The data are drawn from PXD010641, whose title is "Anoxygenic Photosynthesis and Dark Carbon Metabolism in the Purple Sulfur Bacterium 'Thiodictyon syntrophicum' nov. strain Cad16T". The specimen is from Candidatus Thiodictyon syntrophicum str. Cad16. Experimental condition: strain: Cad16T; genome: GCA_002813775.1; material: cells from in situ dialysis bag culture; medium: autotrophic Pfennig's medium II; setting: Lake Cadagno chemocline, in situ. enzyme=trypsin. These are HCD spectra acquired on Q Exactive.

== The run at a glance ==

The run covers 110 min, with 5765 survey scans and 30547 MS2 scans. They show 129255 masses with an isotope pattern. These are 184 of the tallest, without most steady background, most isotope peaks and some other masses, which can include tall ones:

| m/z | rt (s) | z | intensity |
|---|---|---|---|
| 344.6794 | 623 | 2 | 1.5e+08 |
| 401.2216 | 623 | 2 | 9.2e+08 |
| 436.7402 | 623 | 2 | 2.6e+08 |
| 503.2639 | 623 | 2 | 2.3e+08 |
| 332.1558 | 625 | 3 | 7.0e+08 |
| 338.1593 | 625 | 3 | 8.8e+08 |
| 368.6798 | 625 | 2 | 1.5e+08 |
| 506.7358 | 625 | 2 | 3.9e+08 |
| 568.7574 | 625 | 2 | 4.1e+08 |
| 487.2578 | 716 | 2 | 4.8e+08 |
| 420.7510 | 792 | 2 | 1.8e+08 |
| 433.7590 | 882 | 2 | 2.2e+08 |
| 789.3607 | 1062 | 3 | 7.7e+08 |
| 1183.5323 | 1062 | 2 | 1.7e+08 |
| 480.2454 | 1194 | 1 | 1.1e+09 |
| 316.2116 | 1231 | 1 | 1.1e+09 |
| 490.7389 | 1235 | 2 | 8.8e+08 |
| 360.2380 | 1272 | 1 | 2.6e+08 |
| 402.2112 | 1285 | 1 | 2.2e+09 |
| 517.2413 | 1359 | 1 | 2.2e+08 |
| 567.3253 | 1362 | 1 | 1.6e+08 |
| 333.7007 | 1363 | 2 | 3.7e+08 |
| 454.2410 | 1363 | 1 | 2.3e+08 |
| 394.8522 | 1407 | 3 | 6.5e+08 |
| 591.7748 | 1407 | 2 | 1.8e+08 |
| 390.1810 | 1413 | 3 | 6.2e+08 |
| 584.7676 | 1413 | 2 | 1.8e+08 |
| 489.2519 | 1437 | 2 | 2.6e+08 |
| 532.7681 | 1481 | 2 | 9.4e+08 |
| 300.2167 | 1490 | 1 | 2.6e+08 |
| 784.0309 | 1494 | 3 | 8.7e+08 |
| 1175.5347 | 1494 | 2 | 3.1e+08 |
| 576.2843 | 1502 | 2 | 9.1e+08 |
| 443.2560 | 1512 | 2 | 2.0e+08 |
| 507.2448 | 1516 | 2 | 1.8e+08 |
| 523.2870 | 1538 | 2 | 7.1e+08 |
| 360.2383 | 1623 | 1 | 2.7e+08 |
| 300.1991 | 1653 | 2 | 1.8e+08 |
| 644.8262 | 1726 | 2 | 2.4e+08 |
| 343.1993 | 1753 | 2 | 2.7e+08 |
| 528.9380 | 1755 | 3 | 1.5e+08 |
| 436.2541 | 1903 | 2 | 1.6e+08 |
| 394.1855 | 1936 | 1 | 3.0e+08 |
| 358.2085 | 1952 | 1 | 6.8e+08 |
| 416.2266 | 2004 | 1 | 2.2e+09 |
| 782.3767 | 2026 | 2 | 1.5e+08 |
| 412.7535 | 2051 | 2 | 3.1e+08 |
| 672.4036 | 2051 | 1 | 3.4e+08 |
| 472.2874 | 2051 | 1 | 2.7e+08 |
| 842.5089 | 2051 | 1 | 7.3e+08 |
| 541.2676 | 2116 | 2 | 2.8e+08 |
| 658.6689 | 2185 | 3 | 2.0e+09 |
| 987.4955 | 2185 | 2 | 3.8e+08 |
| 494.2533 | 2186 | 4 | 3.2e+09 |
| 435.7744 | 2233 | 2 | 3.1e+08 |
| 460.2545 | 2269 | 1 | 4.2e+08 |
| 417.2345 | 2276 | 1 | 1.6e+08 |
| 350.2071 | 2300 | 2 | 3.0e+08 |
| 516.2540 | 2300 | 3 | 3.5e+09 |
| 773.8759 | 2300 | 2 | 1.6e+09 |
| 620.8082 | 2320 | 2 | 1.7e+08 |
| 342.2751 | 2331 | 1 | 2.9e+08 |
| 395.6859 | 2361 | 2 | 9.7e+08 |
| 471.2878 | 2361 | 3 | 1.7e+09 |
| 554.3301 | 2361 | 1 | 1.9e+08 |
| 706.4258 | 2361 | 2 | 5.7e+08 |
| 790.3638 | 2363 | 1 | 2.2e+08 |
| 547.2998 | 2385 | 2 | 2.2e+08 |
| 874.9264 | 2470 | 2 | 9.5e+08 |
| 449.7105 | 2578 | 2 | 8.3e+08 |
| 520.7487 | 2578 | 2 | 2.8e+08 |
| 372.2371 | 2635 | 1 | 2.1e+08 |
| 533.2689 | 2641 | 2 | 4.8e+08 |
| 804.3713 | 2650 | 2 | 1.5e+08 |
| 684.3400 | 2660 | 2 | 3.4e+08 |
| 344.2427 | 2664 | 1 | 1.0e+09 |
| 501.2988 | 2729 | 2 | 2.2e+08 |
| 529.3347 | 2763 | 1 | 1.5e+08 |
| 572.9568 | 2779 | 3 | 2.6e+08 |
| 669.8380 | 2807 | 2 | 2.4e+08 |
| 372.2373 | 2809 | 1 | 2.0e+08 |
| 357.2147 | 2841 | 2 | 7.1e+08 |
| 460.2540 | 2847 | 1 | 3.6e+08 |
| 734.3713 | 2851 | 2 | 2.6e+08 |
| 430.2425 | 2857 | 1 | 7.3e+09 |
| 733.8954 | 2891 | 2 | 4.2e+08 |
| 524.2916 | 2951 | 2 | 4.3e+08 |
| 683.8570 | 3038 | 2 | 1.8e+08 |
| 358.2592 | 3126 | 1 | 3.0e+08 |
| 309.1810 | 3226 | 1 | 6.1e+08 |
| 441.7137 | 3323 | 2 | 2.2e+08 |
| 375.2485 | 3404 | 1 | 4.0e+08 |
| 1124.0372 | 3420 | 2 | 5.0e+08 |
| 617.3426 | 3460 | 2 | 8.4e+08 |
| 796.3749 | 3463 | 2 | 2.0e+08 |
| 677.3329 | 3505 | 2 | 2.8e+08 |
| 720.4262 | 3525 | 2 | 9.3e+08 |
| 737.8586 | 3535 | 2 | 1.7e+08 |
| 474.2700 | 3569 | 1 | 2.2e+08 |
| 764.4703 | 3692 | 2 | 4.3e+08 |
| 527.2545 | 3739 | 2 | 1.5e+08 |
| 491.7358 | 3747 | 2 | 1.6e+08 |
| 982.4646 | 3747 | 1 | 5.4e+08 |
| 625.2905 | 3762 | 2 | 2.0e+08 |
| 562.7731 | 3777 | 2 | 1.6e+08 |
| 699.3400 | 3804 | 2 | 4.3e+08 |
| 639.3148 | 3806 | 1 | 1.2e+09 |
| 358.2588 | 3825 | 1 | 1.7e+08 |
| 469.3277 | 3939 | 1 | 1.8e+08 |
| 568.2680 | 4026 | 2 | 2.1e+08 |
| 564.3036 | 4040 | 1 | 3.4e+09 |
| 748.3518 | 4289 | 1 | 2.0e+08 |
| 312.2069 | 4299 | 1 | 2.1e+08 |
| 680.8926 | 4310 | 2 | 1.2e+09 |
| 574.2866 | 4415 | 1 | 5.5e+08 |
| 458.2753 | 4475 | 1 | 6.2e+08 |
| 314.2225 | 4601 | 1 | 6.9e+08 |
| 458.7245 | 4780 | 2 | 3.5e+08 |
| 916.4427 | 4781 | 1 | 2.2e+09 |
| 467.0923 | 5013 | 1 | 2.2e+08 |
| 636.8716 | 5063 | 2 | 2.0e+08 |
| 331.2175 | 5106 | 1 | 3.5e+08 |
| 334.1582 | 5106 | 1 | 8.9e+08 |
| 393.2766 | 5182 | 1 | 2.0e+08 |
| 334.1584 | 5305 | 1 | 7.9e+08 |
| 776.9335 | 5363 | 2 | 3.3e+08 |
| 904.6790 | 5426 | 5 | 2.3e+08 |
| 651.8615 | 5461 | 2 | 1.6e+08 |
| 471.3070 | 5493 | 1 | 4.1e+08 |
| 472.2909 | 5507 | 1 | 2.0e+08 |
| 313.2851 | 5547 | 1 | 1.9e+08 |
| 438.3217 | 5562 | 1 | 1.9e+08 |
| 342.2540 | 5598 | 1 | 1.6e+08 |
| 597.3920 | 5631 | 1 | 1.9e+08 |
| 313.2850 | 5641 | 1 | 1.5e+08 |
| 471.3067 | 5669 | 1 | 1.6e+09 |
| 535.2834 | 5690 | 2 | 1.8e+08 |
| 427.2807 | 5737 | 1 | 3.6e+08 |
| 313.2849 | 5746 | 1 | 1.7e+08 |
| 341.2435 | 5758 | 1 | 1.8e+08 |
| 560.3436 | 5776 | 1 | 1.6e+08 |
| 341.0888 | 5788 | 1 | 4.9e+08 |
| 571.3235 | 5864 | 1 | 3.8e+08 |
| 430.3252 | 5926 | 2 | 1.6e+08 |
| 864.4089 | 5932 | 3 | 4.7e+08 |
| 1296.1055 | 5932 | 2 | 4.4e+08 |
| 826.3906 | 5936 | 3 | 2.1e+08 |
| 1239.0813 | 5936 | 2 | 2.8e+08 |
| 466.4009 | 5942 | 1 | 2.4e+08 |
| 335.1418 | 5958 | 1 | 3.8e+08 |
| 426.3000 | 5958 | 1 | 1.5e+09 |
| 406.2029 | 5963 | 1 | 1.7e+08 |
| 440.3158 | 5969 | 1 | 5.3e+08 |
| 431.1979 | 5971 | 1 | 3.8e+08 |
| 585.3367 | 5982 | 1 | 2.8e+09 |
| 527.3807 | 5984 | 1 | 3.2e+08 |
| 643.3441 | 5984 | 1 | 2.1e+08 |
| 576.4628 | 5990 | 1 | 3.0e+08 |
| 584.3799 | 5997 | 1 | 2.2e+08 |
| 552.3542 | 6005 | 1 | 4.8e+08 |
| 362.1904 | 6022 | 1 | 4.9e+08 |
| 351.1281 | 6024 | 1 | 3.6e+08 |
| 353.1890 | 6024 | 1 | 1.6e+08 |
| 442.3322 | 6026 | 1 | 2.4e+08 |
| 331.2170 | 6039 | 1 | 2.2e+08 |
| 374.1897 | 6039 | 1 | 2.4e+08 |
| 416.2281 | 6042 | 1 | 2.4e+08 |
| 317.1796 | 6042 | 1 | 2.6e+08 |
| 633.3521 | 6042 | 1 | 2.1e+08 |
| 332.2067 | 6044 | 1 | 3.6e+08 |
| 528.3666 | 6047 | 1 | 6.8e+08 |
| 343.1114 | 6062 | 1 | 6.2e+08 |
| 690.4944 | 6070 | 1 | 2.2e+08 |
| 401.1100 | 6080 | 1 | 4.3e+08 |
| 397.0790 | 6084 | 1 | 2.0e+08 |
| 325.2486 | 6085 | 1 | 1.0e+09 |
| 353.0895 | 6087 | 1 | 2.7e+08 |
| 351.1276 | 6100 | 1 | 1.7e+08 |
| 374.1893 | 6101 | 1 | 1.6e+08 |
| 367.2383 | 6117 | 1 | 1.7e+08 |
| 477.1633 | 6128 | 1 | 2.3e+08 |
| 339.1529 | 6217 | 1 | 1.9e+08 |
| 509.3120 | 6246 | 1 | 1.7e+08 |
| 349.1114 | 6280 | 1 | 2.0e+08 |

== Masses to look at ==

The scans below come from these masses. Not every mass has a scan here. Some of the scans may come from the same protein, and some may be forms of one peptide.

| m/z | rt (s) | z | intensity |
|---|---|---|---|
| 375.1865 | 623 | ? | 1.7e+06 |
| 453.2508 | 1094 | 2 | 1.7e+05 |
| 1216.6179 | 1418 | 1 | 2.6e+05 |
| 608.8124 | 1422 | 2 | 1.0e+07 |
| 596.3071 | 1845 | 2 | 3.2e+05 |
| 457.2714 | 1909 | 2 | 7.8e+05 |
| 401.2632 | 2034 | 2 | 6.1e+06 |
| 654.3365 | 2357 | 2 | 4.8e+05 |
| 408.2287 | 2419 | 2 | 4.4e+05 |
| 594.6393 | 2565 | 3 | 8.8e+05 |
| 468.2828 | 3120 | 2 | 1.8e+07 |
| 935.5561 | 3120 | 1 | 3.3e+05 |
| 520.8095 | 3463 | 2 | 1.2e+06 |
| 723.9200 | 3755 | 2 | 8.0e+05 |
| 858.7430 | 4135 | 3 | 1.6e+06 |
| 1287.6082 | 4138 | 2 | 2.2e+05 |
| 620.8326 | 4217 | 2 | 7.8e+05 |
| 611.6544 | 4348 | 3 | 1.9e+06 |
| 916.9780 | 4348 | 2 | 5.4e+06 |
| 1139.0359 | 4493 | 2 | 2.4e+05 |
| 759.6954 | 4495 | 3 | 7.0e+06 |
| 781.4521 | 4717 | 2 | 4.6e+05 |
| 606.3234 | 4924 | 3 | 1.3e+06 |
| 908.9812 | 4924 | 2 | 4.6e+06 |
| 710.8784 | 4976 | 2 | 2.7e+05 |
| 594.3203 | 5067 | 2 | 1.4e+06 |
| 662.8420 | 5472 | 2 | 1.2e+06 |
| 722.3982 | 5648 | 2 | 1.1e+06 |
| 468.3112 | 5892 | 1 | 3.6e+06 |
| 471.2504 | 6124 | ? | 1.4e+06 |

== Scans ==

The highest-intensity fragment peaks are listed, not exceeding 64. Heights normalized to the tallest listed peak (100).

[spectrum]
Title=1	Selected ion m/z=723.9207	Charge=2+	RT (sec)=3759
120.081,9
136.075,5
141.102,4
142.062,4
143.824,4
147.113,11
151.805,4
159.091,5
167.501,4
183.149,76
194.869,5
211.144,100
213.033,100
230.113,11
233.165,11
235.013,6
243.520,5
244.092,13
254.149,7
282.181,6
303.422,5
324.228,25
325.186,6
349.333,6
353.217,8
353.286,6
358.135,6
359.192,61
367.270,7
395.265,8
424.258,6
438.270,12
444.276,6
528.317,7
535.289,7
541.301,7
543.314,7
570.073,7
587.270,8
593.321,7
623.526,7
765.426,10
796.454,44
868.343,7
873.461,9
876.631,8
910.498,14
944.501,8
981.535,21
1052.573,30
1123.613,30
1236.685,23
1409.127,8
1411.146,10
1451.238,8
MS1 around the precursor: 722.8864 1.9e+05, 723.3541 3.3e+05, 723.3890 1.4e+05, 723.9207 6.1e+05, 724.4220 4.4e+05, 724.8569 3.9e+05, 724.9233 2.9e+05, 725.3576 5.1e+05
Identified fragments: y(1) at 147.113 | y(3) at 359.192 | y(5) at 543.314 | y(8) at 796.454 | y(9) at 910.498 | y(10) at 981.535 | y(11) at 1052.573 | y(12) at 1123.613 | y(13) at 1236.685 | b(2) at 211.144 | b(3) at 324.228 | b(4) at 395.265 | a(2) at 183.149 | a(4) at 367.270 | int PGV at 254.149 | int ALP at 282.181 | int PGVA at 325.186 | int PGVAL at 438.270
Peptide candidates: {"PLIAAANPGVALPDK": 0.99}
Protein: Phosphate-binding protein PstS (THSYN_30830, A0A2K8UII5, Candidatus Thiodictyon)

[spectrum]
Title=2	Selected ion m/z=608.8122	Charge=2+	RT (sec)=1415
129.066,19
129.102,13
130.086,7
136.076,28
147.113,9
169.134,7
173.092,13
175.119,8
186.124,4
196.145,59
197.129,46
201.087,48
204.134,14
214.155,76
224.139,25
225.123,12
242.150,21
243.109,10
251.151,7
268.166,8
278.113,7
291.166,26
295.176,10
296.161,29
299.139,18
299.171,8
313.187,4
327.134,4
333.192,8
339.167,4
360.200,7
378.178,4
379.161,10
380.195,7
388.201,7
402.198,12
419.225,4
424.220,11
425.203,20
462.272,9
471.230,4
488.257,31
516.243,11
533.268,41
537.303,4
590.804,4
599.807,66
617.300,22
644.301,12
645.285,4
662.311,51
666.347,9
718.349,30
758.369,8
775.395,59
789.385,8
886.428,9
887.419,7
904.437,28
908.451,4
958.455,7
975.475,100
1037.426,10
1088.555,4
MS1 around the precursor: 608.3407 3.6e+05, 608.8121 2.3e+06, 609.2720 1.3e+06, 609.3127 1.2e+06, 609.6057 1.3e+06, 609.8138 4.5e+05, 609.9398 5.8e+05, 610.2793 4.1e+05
Identified fragments: y(1) at 147.113 | y(2) at 204.134 | y(3) at 291.166 | y(4) at 419.225 | y(5) at 533.268 | y(6) at 662.311 | y(7) at 775.395 | y(7)^2 at 388.201 | y(8) at 904.437 | y(9) at 975.475 | y(10) at 1088.555 | b(2) at 242.150 | b(3) at 313.187 | y(1)-H2O at 129.102 | y(1)-NH3 at 130.086 | y(2)-H2O at 186.124 | y(4)-NH3 at 402.198 | y(5)-NH3 at 516.243 | y(6)-H2O at 644.301 | y(6)-NH3 at 645.285 | y(7)-NH3 at 758.369 | y(8)-H2O at 886.428 | y(8)-NH3 at 887.419 | y(9)-NH3 at 958.455 | b(2)-H2O at 224.139 | b(2)-NH3 at 225.123 | b(3)-H2O at 295.176 | b(3)-NH3 at 296.161 | b(4)-H2O at 424.220 | b(4)-NH3 at 425.203 | b(5)-H2O at 537.303 | b(6)-H2O at 666.347 | b(8)-H2O at 908.451 | a(2) at 214.155 | parent-H2O^2 at 599.807 | int AE-CO at 173.092 | int AE at 201.087 | int NQ at 243.109
Peptide candidates: {"QIAELENQSGK": 0.99}
Protein: Phosphate-binding protein PstS (THSYN_30830, A0A2K8UII5, Candidatus Thiodictyon)
Probable second peptide in the scan: YYIHSDEEATEQNAR (3+, m/z 609.27): y(1) at 175.119 | b(2) at 327.134 | y(3) at 360.200 | y(4) at 488.257 | y(5) at 617.300 | y(6) at 718.349 | y(7) at 789.385 | b(8) at 1037.426

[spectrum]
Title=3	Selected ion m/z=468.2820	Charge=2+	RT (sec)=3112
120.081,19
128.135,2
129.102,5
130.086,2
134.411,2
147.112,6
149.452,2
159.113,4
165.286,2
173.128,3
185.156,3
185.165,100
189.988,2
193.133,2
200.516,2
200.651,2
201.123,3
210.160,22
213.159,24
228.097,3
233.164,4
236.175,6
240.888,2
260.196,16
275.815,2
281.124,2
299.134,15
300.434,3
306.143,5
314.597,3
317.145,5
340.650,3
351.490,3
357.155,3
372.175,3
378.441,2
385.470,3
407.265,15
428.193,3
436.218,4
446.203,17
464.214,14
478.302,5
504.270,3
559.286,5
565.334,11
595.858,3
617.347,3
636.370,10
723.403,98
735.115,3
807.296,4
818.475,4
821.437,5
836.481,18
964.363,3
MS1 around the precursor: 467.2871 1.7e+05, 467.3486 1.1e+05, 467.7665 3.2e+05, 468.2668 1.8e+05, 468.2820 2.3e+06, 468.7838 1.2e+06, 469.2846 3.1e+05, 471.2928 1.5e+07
Identified fragments: y(1) at 147.112 | y(2) at 260.196 | y(3) at 407.265 | y(4) at 478.302 | y(5) at 565.334 | y(6) at 636.370 | y(7) at 723.403 | y(8) at 836.481 | b(2) at 213.159 | y(1)-H2O at 129.102 | y(1)-NH3 at 130.086 | y(8)-H2O at 818.475 | a(2) at 185.165 | int LS-CO at 173.128 | int LS at 201.123 | int SAF at 306.143 | int SASA at 317.145 | F immonium at 120.081
Peptide candidates: {"VLSASAFIK": 0.99}
Protein: Phosphate-binding protein PstS (THSYN_30830, A0A2K8UII5, Candidatus Thiodictyon)

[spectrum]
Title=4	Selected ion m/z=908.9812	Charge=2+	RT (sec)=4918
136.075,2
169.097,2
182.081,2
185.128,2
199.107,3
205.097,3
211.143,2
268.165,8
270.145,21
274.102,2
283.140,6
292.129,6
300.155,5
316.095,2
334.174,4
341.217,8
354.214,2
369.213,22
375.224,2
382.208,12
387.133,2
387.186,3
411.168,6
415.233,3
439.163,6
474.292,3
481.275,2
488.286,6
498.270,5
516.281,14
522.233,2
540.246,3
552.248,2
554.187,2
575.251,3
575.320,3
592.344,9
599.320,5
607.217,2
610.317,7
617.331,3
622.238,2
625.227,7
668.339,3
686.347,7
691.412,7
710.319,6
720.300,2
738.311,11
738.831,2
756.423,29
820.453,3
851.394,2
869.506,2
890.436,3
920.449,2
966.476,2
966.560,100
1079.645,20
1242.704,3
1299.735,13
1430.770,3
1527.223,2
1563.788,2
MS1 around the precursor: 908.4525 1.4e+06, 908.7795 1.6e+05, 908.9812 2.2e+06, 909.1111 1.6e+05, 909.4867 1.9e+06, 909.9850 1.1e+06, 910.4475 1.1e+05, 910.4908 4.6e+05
Identified fragments: y(3) at 375.224 | y(4) at 474.292 | y(7) at 756.423 | y(8) at 869.506 | y(9) at 966.560 | y(10) at 1079.645 | y(11) at 1242.704 | y(12) at 1299.735 | y(13) at 1430.770 | b(2) at 185.128 | b(3) at 300.155 | b(4) at 387.186 | b(6) at 575.251 | b(7) at 738.311 | b(8) at 851.394 | b(7)-H2O at 720.300 | a(7) at 710.319 | int PA at 169.097 | int IP at 211.143 | int ADS at 274.102 | int PAN at 283.140 | int GYI at 334.174 | int PANV at 382.208 | int SMGY at 439.163 | int PANVV at 481.275 | int PLPANV at 592.344 | int PANVVE at 610.317 | Y immonium at 136.075
Peptide candidates: {"IADSMGYIPLPANVVEK": 0.99}
Protein: Phosphate-binding protein PstS (THSYN_30830, A0A2K8UII5, Candidatus Thiodictyon)

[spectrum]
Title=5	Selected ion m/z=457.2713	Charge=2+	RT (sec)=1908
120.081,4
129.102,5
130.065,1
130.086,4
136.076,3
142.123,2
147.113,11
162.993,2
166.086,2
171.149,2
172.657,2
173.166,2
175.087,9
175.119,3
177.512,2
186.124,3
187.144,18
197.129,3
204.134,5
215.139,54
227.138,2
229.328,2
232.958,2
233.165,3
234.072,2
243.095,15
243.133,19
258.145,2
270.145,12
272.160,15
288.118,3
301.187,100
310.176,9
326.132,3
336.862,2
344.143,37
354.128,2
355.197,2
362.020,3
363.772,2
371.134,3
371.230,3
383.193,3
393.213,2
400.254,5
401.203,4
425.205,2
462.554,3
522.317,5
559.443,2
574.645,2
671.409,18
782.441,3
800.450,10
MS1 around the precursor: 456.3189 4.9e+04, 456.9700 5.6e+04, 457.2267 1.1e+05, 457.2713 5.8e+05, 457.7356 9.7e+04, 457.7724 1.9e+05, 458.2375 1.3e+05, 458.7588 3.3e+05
Identified fragments: y(1) at 147.113 | y(2) at 204.134 | y(3) at 301.187 | y(4) at 400.254 | y(7) at 671.409 | y(8) at 800.450 | b(2) at 243.133 | b(4) at 401.203 | y(1)-H2O at 129.102 | y(1)-NH3 at 130.086 | y(2)-H2O at 186.124 | y(8)-H2O at 782.441 | b(4)-H2O at 383.193 | a(2) at 215.139 | int VP at 197.129 | int SAL at 272.160 | int ESA at 288.118 | int SALV at 371.230
Peptide candidates: {"IESALVPGK": 0.99}
Protein: Lon protease (lon, A0A2K8UAJ6, Candidatus Thiodictyon)

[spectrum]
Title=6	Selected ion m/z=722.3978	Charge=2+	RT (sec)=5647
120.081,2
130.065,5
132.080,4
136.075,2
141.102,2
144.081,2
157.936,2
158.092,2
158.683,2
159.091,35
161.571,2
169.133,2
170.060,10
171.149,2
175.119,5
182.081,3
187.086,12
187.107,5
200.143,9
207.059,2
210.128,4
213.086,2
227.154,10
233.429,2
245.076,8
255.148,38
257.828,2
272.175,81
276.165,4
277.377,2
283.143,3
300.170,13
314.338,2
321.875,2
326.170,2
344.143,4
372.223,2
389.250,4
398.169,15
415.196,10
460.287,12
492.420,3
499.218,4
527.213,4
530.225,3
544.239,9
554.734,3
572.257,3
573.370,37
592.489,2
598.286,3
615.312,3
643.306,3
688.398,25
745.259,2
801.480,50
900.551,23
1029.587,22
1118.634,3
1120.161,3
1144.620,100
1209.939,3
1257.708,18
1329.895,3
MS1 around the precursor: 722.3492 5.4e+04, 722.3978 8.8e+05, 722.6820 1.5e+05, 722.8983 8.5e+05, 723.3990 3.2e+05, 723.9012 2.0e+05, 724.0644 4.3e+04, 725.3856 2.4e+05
Identified fragments: y(1) at 175.119 | y(2) at 276.165 | y(3) at 389.250 | y(4) at 460.287 | y(5) at 573.370 | y(6) at 688.398 | y(7) at 801.480 | y(8) at 900.551 | y(9) at 1029.587 | y(10) at 1144.620 | y(11) at 1257.708 | b(2) at 300.170 | b(3) at 415.196 | b(4) at 544.239 | b(5) at 643.306 | y(1)-NH3 at 158.092 | y(3)-NH3 at 372.223 | a(2) at 272.175 | a(5) at 615.312 | int DE at 245.076 | int DEV at 344.143 | W immonium at 159.091
Peptide candidates: {"WIDEVLDIALTR": 0.99}
Protein: Lon protease (lon, A0A2K8UAJ6, Candidatus Thiodictyon)

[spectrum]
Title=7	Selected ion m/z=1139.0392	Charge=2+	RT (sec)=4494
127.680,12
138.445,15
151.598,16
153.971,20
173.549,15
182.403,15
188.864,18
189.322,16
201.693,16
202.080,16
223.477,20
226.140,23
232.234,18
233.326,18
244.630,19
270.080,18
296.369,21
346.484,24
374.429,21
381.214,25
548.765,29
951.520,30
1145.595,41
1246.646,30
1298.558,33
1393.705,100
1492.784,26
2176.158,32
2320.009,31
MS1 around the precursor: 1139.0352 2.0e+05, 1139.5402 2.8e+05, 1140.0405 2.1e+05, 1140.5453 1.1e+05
Identified fragments: y(3) at 381.214 | y(9) at 951.520 | y(11) at 1145.595 | y(12) at 1246.646 | y(13) at 1393.705 | y(14) at 1492.784
Peptide candidates: {"SDSSGTSYVFTGHLAAISDSFK": 0.90}
Protein: Phosphate-binding protein PstS (THSYN_30830, A0A2K8UII5, Candidatus Thiodictyon)

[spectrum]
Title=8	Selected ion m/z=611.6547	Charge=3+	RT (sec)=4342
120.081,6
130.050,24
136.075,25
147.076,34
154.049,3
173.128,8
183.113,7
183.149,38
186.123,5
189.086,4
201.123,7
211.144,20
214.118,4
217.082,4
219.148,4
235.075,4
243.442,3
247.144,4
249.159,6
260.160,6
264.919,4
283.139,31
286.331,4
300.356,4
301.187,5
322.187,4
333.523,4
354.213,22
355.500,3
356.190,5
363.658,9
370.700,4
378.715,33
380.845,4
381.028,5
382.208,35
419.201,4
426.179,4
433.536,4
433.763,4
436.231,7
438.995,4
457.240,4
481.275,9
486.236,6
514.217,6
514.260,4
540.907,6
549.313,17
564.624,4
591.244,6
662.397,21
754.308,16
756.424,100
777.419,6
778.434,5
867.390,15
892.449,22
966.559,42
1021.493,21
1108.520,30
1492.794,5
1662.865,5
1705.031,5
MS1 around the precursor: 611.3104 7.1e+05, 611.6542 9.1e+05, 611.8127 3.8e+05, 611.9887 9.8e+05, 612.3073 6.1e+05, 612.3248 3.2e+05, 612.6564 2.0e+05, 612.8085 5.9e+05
Against scan 4, this peptide measures about 15.99 Da heavier. The peaks in common include scan 4's y(7) and y(9). Shifted by that mass: scan 4's b(6) to 591.244, b(7) to 754.308, b(8) to 867.390.
Identified fragments: y(7) at 756.424 | y(7)^2 at 378.715 | y(9) at 966.559 | b(6) at 591.244 | b(7) at 754.308 | b(8) at 867.390 | int PAN at 283.139 | int PANV at 382.208 | int PANVV at 481.275 | Y immonium at 136.075
Peptide candidates: {"IADSM[Oxidation]GYIPLPANVVEK": 0.90}
Protein: Phosphate-binding protein PstS (THSYN_30830, A0A2K8UII5, Candidatus Thiodictyon)

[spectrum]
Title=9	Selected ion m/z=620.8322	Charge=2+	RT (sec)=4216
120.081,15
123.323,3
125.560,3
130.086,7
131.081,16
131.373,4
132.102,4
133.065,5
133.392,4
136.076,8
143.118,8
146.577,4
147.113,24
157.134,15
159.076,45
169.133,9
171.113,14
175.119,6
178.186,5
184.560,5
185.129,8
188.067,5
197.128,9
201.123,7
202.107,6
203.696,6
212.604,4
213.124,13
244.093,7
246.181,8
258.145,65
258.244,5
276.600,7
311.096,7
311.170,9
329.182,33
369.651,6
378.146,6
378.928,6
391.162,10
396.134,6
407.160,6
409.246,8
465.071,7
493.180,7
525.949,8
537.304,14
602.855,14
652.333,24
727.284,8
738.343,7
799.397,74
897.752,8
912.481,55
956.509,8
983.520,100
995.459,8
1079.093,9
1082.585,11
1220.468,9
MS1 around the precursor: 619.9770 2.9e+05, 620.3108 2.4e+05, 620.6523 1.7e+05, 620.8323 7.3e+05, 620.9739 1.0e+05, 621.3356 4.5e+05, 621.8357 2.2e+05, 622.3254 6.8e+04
Identified fragments: y(1) at 147.113 | y(2) at 246.181 | y(3) at 409.246 | y(4) at 537.304 | y(5) at 652.333 | y(6) at 799.397 | y(7) at 912.481 | y(8) at 983.520 | y(9) at 1082.585 | b(2) at 159.076 | b(3) at 258.145 | b(4) at 329.182 | y(1)-NH3 at 130.086 | b(4)-H2O at 311.170 | a(2) at 131.081 | int AV-CO at 143.118 | int AL-CO at 157.134 | int AV at 171.113 | int AL at 185.129 | int DQ at 244.093 | int FDQ at 391.162 | F immonium at 120.081 | Y immonium at 136.076
Peptide candidates: {"SAVALFDQYVK": 0.99}
Protein: Lon protease (lon, A0A2K8UAJ6, Candidatus Thiodictyon)

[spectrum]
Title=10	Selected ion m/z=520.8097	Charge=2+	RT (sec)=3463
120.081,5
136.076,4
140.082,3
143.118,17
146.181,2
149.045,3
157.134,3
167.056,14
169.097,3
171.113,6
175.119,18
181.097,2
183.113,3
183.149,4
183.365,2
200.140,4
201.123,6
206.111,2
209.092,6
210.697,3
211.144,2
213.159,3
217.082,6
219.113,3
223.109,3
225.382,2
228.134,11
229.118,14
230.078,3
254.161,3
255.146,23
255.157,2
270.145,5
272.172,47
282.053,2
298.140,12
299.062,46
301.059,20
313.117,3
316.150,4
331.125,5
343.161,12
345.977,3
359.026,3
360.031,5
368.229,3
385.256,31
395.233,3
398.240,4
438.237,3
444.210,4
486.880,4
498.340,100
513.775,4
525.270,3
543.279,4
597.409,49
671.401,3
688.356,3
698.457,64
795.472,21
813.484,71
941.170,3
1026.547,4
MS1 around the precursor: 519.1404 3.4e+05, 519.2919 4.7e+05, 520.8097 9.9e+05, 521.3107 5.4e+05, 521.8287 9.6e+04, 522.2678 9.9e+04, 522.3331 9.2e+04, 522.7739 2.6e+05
Identified fragments: y(1) at 175.119 | y(2) at 272.172 | y(3) at 385.256 | y(4) at 498.340 | y(5) at 597.409 | y(6) at 698.457 | y(7) at 813.484 | b(3) at 228.134 | b(4) at 343.161 | b(5) at 444.210 | b(6) at 543.279 | y(2)-H2O at 254.161 | y(2)-NH3 at 255.146 | y(3)-NH3 at 368.229 | y(7)-H2O at 795.472 | y(7)-H2O^2 at 398.240 | b(6)-H2O at 525.270 | a(3) at 200.140 | int GI-CO at 143.118 | int GI at 171.113 | int TV-H2O at 183.113 | int IP-CO at 183.149 | int TV at 201.123 | int IP at 211.144 | int VI at 213.159 | int DT at 217.082 | int ID at 229.118 | int DTV-H2O at 298.140 | int DTV at 316.150
Peptide candidates: {"GGIDTVIIPR": 0.99}
Protein: Lon protease (lon, A0A2K8UAJ6, Candidatus Thiodictyon)

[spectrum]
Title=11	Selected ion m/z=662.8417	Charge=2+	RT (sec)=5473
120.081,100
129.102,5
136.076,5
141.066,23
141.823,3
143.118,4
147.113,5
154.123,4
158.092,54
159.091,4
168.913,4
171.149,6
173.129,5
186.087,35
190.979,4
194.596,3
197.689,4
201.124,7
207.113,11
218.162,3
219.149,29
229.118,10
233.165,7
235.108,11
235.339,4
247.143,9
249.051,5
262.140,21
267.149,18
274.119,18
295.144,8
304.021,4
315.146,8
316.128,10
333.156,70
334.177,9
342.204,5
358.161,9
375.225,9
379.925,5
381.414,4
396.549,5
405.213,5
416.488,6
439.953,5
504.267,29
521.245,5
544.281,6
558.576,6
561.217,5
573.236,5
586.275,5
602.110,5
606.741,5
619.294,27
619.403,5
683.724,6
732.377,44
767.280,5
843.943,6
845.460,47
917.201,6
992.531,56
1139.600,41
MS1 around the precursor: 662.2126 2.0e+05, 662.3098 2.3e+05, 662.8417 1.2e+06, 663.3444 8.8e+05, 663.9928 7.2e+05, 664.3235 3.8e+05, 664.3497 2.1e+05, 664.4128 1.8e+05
Identified fragments: y(1) at 147.113 | y(2) at 262.140 | y(3) at 375.225 | y(4) at 504.267 | y(5) at 619.294 | y(6) at 732.377 | y(7) at 845.460 | y(8) at 992.531 | y(9) at 1139.600 | b(2) at 186.087 | b(3) at 333.156 | y(1)-H2O at 129.102 | b(3)-H2O at 315.146 | b(3)-NH3 at 316.128 | a(2) at 158.092 | int LD-CO at 201.124 | int LD at 229.118 | int FF-CO at 267.149 | int FF at 295.144 | int LLD at 342.204 | int LDE at 358.161 | F immonium at 120.081
Peptide candidates: {"NAFFLLDEIDK": 0.99}
Protein: Lon protease (lon, A0A2K8UAJ6, Candidatus Thiodictyon)

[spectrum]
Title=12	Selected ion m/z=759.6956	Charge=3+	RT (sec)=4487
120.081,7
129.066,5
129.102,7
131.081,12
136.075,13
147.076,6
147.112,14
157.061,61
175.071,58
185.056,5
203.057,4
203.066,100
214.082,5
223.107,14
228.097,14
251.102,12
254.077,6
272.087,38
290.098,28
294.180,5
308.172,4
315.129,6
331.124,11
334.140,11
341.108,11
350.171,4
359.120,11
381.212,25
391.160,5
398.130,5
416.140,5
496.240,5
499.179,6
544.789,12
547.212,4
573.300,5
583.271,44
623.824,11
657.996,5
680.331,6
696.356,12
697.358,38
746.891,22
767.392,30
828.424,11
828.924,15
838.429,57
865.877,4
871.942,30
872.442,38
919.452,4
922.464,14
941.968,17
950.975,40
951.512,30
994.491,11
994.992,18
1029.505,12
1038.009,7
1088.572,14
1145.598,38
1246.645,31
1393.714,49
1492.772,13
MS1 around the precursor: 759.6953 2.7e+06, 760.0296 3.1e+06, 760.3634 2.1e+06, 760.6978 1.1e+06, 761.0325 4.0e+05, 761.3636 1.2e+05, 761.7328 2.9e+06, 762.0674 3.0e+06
Same neutral mass as scan 7, at another charge and at about the same time. Shared peaks include that scan's y(3), y(9), y(11), y(12), y(13) and y(14).
Identified fragments: y(1) at 147.112 | y(2) at 294.180 | y(3) at 381.212 | y(4) at 496.240 | y(5) at 583.271 | y(6) at 696.356 | y(7) at 767.392 | y(8) at 838.429 | y(9) at 951.512 | y(10) at 1088.572 | y(10)^2 at 544.789 | y(11) at 1145.598 | y(11)^2 at 573.300 | y(12) at 1246.645 | y(12)^2 at 623.824 | y(13) at 1393.714 | y(13)^2 at 697.358 | y(14) at 1492.772 | y(14)^2 at 746.891 | y(15)^2 at 828.424 | y(16)^2 at 871.942 | y(17)^2 at 922.464 | y(18)^2 at 950.975 | y(19)^2 at 994.491 | y(20)^2 at 1038.009 | b(2) at 203.066 | b(3) at 290.098 | y(1)-H2O at 129.102 | y(18)-H2O^2 at 941.968 | b(2)-H2O at 185.056 | b(3)-H2O at 272.087 | b(4)-H2O at 359.120 | b(5)-H2O at 416.140 | a(2) at 175.071 | int SY-CO at 223.107 | int SY at 251.102 | int GHL at 308.172 | int SYV at 350.171 | F immonium at 120.081 | Y immonium at 136.075 | y(15)^2 isotope at 828.924 | y(16)^2 isotope at 872.442 | y(19)^2 isotope at 994.992
Peptide candidates: {"SDSSGTSYVFTGHLAAISDSFK": 0.99}
Protein: Phosphate-binding protein PstS (THSYN_30830, A0A2K8UII5, Candidatus Thiodictyon)

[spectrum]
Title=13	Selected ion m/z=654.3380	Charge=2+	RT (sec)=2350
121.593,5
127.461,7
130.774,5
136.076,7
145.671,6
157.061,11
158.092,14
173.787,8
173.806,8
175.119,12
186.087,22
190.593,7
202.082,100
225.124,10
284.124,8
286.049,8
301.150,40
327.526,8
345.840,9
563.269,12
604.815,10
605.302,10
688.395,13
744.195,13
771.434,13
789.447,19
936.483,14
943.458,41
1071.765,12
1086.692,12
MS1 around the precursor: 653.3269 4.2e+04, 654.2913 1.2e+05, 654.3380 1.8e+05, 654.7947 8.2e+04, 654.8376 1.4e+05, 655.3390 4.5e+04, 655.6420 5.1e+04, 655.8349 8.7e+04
Identified fragments: y(1) at 175.119 | y(6) at 688.395 | y(7) at 789.447 | y(8) at 936.483 | b(2) at 202.082 | b(3) at 301.150 | y(1)-NH3 at 158.092 | y(7)-H2O at 771.434 | b(3)-NH3 at 284.124
Peptide candidates: {"SNVAM[Oxidation]TGEITLR": 0.99}
Protein: Lon protease (lon, A0A2K8UAJ6, Candidatus Thiodictyon)

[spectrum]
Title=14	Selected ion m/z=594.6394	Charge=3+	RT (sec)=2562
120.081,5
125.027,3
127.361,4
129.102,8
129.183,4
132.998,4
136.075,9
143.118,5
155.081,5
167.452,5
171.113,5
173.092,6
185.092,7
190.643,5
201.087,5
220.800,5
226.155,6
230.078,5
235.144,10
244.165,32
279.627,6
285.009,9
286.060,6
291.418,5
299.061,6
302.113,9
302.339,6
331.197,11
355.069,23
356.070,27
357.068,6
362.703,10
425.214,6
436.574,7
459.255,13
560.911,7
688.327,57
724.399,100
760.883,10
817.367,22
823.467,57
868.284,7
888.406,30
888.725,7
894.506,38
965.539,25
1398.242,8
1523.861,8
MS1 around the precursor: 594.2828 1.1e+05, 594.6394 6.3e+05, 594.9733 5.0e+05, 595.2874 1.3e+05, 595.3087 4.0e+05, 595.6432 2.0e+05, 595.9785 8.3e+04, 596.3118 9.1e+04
Identified fragments: y(2) at 244.165 | y(3) at 331.197 | y(5) at 459.255 | y(8) at 688.327 | y(9) at 817.367 | y(10) at 888.406 | b(6) at 724.399 | b(6)^2 at 362.703 | b(7) at 823.467 | b(8) at 894.506 | b(9) at 965.539 | y(1)-H2O at 129.102 | y(2)-H2O at 226.155 | int VA-CO at 143.118 | int VA at 171.113 | int AE-CO at 173.092 | int SP at 185.092 | int AE at 201.087 | int GGD at 230.078
Peptide candidates: {"RPELIDVAAEGGDGASPK": 0.90}
Protein: Lon protease (lon, A0A2K8UAJ6, Candidatus Thiodictyon)

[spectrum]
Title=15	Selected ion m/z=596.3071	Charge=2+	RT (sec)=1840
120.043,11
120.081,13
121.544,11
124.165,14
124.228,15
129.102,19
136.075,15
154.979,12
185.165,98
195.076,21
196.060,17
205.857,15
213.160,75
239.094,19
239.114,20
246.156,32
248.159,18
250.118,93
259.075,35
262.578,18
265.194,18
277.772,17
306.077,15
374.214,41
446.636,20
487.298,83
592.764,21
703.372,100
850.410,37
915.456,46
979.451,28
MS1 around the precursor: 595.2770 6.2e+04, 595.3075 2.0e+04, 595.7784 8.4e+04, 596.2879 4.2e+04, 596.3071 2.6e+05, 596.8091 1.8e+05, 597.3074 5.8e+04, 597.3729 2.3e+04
Identified fragments: y(2) at 246.156 | y(3) at 374.214 | y(4) at 487.298 | y(6) at 703.372 | y(7) at 850.410 | y(8) at 979.451 | b(2) at 213.160 | y(8)-CH4SO at 915.456 | a(2) at 185.165
Peptide candidates: {"VLEM[Oxidation]TDIQAR": 0.99}
Protein: Lon protease (lon, A0A2K8UAJ6, Candidatus Thiodictyon)

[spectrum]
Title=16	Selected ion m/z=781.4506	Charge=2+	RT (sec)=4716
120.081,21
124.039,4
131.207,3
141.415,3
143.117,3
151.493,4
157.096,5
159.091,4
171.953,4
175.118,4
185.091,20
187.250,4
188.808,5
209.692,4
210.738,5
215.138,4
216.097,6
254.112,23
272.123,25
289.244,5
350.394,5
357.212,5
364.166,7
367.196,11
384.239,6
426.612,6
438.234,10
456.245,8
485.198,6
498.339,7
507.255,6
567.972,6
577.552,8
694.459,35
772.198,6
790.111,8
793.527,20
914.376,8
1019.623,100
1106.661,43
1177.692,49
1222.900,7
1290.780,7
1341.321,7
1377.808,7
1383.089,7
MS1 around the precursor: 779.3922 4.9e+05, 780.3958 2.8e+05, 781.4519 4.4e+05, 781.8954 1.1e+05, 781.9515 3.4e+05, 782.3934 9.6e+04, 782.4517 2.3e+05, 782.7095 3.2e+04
Identified fragments: y(1) at 175.118 | y(4) at 498.339 | y(6) at 694.459 | y(7) at 793.527 | y(9) at 1019.623 | y(10) at 1106.661 | y(11) at 1177.692 | y(12) at 1290.780 | y(13) at 1377.808 | b(2) at 185.091 | b(3) at 272.123 | b(5) at 456.245 | b(3)-H2O at 254.112 | b(4)-H2O at 367.196 | b(5)-H2O at 438.234 | a(2) at 157.096
Peptide candidates: {"SPSLASPEVPVLPLR": 0.99}
Protein: Lon protease (lon, A0A2K8UAJ6, Candidatus Thiodictyon)

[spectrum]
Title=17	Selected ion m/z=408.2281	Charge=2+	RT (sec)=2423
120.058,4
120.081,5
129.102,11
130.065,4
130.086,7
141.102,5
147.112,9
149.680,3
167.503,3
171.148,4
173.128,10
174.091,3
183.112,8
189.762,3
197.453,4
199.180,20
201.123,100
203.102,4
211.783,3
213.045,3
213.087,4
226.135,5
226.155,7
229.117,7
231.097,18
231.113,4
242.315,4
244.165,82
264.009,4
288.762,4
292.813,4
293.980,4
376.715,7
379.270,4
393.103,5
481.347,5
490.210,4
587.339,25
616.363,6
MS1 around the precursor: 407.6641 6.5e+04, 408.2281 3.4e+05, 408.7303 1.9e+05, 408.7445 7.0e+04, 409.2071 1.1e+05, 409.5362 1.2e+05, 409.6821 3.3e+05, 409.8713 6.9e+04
Identified fragments: y(1) at 147.112 | y(2) at 244.165 | y(5) at 587.339 | b(2) at 229.117 | y(1)-H2O at 129.102 | y(1)-NH3 at 130.086 | y(2)-H2O at 226.155 | a(2) at 201.123 | int TE-CO at 203.102 | int TE-H2O at 213.087 | int TE at 231.097
Peptide candidates: {"DLTEIPK": 0.30, "other": 0.70}
Protein: Lon protease (lon, A0A2K8UAJ6, Candidatus Thiodictyon), if the peptide is right

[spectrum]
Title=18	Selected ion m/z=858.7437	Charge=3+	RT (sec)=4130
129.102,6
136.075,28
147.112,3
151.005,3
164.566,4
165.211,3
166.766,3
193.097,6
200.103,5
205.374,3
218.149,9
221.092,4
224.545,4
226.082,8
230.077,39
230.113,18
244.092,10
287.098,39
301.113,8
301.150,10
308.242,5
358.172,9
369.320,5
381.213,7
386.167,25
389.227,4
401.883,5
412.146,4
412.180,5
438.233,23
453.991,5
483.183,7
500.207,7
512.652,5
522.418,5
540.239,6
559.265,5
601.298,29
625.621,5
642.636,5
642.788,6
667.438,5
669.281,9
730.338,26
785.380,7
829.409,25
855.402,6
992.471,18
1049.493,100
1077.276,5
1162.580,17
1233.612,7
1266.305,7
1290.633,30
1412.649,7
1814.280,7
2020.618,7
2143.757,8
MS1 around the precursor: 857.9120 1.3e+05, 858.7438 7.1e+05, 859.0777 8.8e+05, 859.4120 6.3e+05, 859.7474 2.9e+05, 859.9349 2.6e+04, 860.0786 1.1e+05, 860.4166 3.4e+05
Identified fragments: y(1) at 147.112 | y(2) at 218.149 | y(3) at 381.213 | y(4) at 438.233 | y(5) at 601.298 | y(5)^2 at 301.150 | y(6) at 730.338 | y(7) at 829.409 | y(8) at 992.471 | y(9) at 1049.493 | y(10) at 1162.580 | y(11) at 1233.612 | y(12) at 1290.633 | b(2) at 230.077 | b(3) at 287.098 | b(4) at 386.167 | b(8) at 785.380 | b(14) at 1412.649 | y(1)-H2O at 129.102 | b(6)-H2O at 540.239 | b(7)-NH3 at 669.281 | a(4) at 358.172 | int GY-CO at 193.097 | int AQ at 200.103 | int GY at 221.092 | int NE-H2O at 226.082 | int NE at 244.092 | int NEG at 301.113 | int QQNE at 500.207 | Y immonium at 136.075
Peptide candidates: {"NDGVTAQVQQNEGAIGYVEYGYAK": 0.99}
Protein: Phosphate-binding protein PstS (THSYN_30830, A0A2K8UII5, Candidatus Thiodictyon)

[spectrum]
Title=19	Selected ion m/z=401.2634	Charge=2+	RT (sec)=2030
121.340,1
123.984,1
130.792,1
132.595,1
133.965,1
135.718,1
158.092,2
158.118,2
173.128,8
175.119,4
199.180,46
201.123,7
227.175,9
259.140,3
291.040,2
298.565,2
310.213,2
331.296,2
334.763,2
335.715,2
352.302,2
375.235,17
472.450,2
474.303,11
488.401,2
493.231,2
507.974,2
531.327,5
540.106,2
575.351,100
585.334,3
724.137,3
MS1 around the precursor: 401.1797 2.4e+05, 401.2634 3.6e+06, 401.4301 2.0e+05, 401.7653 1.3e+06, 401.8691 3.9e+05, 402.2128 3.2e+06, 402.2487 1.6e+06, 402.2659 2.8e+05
Identified fragments: y(1) at 175.119 | y(3) at 375.235 | y(4) at 474.303 | y(5) at 575.351 | b(2) at 227.175 | y(1)-NH3 at 158.092 | y(2)-NH3 at 259.140 | y(6)-H2O^2 at 335.715 | b(3)-H2O at 310.213 | a(2) at 199.180 | int TV-CO at 173.128 | int TV at 201.123
Peptide candidates: {"LITVVTR": 0.99}
Protein: Phosphate-binding protein PstS (THSYN_30830, A0A2K8UII5, Candidatus Thiodictyon)

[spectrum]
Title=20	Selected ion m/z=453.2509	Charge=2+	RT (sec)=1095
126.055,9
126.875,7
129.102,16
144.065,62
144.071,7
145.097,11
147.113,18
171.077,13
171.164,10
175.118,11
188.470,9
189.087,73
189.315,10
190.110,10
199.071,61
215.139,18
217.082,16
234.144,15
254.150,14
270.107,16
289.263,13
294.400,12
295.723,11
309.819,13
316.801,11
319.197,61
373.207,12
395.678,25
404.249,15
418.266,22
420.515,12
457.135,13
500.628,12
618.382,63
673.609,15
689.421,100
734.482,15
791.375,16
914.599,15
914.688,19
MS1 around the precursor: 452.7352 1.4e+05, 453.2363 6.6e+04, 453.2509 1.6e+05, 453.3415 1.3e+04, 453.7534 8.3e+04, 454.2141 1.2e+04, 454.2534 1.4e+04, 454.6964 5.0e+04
Identified fragments: y(1) at 147.113 | y(3) at 319.197 | y(4) at 418.266 | y(6) at 618.382 | y(7) at 689.421 | b(2) at 217.082 | y(1)-H2O at 129.102 | b(2)-H2O at 199.071 | b(3)-H2O at 270.107 | a(2) at 189.087 | int TATV at 373.207
Peptide candidates: {"DTATVVTAK": 0.99}
Protein: Lon protease (lon, A0A2K8UAJ6, Candidatus Thiodictyon)

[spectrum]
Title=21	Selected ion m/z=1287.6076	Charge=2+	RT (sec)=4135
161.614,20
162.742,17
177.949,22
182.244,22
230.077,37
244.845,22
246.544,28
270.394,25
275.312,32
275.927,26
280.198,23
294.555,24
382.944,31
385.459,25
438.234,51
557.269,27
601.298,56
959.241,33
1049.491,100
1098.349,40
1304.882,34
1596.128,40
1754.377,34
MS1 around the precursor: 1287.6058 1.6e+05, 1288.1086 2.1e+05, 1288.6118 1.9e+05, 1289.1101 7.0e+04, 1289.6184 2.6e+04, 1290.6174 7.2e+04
Same neutral mass as scan 18, at another charge and at about the same time. The peaks in common include that scan's b(2), y(4), y(5) and y(9).
Identified fragments: y(4) at 438.234 | y(5) at 601.298 | y(9) at 1049.491 | b(2) at 230.077
Peptide candidates: {"NDGVTAQVQQNEGAIGYVEYGYAK": 0.60, "other": 0.40}
Protein: Phosphate-binding protein PstS (THSYN_30830, A0A2K8UII5, Candidatus Thiodictyon), if the peptide is right

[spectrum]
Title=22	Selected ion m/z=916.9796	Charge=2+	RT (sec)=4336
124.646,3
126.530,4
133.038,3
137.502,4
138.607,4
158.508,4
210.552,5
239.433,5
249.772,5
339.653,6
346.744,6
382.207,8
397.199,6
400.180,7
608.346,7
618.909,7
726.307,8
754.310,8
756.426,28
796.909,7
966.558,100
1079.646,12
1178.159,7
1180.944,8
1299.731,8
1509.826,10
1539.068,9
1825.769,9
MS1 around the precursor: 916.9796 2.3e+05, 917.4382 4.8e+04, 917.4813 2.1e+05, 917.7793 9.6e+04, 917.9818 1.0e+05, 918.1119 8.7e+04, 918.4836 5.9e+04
Same neutral mass as scan 8, at another charge and at about the same time. The peaks in common include scan 8's b(7), y(7) and y(9).
Identified fragments: y(7) at 756.426 | y(9) at 966.558 | y(10) at 1079.646 | y(12) at 1299.731 | b(7) at 754.310 | int PANV at 382.207
Peptide candidates: {"IADSM[Oxidation]GYIPLPANVVEK": 0.90}
Protein: Phosphate-binding protein PstS (THSYN_30830, A0A2K8UII5, Candidatus Thiodictyon)

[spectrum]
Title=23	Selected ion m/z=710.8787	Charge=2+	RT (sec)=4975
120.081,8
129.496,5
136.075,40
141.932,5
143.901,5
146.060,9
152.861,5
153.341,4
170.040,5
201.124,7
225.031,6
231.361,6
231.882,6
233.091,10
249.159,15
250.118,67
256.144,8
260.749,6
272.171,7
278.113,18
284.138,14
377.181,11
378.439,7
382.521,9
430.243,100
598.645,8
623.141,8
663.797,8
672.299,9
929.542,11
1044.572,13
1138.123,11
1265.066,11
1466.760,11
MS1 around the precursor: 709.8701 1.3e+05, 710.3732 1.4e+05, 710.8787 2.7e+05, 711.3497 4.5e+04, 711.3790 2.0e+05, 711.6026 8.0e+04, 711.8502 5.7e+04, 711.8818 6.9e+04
Identified fragments: y(3) at 430.243 | y(8) at 929.542 | y(9) at 1044.572 | b(2) at 278.113 | b(3) at 377.181 | a(2) at 250.118 | int PW-CO at 256.144 | int PW at 284.138 | Y immonium at 136.075
Peptide candidates: {"NYVDTLVSVPWK": 0.90}
Protein: Lon protease (lon, A0A2K8UAJ6, Candidatus Thiodictyon)

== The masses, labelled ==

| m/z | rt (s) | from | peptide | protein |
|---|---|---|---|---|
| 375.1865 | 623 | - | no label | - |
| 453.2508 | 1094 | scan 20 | DTATVVTAK | lon |
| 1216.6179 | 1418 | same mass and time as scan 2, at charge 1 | QIAELENQSGK | Phosphate-binding protein PstS (A0A2K8UII5) |
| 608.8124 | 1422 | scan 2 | QIAELENQSGK | Phosphate-binding protein PstS (A0A2K8UII5) |
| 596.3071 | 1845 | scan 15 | VLEM[Oxidation]TDIQAR | lon |
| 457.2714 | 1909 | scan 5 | IESALVPGK | lon |
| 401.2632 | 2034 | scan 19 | LITVVTR | Phosphate-binding protein PstS (A0A2K8UII5) |
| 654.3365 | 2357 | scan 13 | SNVAM[Oxidation]TGEITLR | lon |
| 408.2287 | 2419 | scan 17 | DLTEIPK (only a guess) | lon, if the peptide is right |
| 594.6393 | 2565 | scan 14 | RPELIDVAAEGGDGASPK | lon |
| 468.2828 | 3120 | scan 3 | VLSASAFIK | Phosphate-binding protein PstS (A0A2K8UII5) |
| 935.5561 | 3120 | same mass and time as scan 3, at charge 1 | VLSASAFIK | Phosphate-binding protein PstS (A0A2K8UII5) |
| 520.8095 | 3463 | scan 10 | GGIDTVIIPR | lon |
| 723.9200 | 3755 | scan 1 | PLIAAANPGVALPDK | Phosphate-binding protein PstS (A0A2K8UII5) |
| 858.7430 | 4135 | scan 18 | NDGVTAQVQQNEGAIGYVEYGYAK | Phosphate-binding protein PstS (A0A2K8UII5) |
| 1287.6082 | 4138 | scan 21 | NDGVTAQVQQNEGAIGYVEYGYAK (uncertain) | Phosphate-binding protein PstS (A0A2K8UII5), if the peptide is right |
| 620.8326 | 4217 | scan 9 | SAVALFDQYVK | lon |
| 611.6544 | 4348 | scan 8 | IADSM[Oxidation]GYIPLPANVVEK | Phosphate-binding protein PstS (A0A2K8UII5) |
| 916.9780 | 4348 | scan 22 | IADSM[Oxidation]GYIPLPANVVEK | Phosphate-binding protein PstS (A0A2K8UII5) |
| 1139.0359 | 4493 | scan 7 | SDSSGTSYVFTGHLAAISDSFK | Phosphate-binding protein PstS (A0A2K8UII5) |
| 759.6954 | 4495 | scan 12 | SDSSGTSYVFTGHLAAISDSFK | Phosphate-binding protein PstS (A0A2K8UII5) |
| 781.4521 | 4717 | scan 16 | SPSLASPEVPVLPLR | lon |
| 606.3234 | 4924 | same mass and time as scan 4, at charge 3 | IADSMGYIPLPANVVEK | Phosphate-binding protein PstS (A0A2K8UII5) |
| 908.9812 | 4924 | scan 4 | IADSMGYIPLPANVVEK | Phosphate-binding protein PstS (A0A2K8UII5) |
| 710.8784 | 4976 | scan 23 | NYVDTLVSVPWK | lon |
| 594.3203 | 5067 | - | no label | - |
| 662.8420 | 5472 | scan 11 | NAFFLLDEIDK | lon |
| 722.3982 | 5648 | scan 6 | WIDEVLDIALTR | lon |
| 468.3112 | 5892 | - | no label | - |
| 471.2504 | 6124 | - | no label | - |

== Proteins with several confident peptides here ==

- Scans 1, 2, 3, 4, 7, 8, 12, 18, 19 and 22: 7 peptides of Phosphate-binding protein PstS (THSYN_30830, A0A2K8UII5, Candidatus Thiodictyon). These scans cover residues 142-185, 208-231, 237-247 and 327-352 of its 352 residues. Scan 21 may belong here too.
- Scans 5, 6, 9, 10, 11, 13, 14, 15, 16, 20 and 23: 11 peptides of Lon protease (lon, A0A2K8UAJ6, Candidatus Thiodictyon). These scans cover residues 9-23, 140-150, 190-199, 300-311, 424-434, 572-580, 620-628, 706-717, 736-745 and 769-798 of its 818 residues. Scan 17 may belong here too.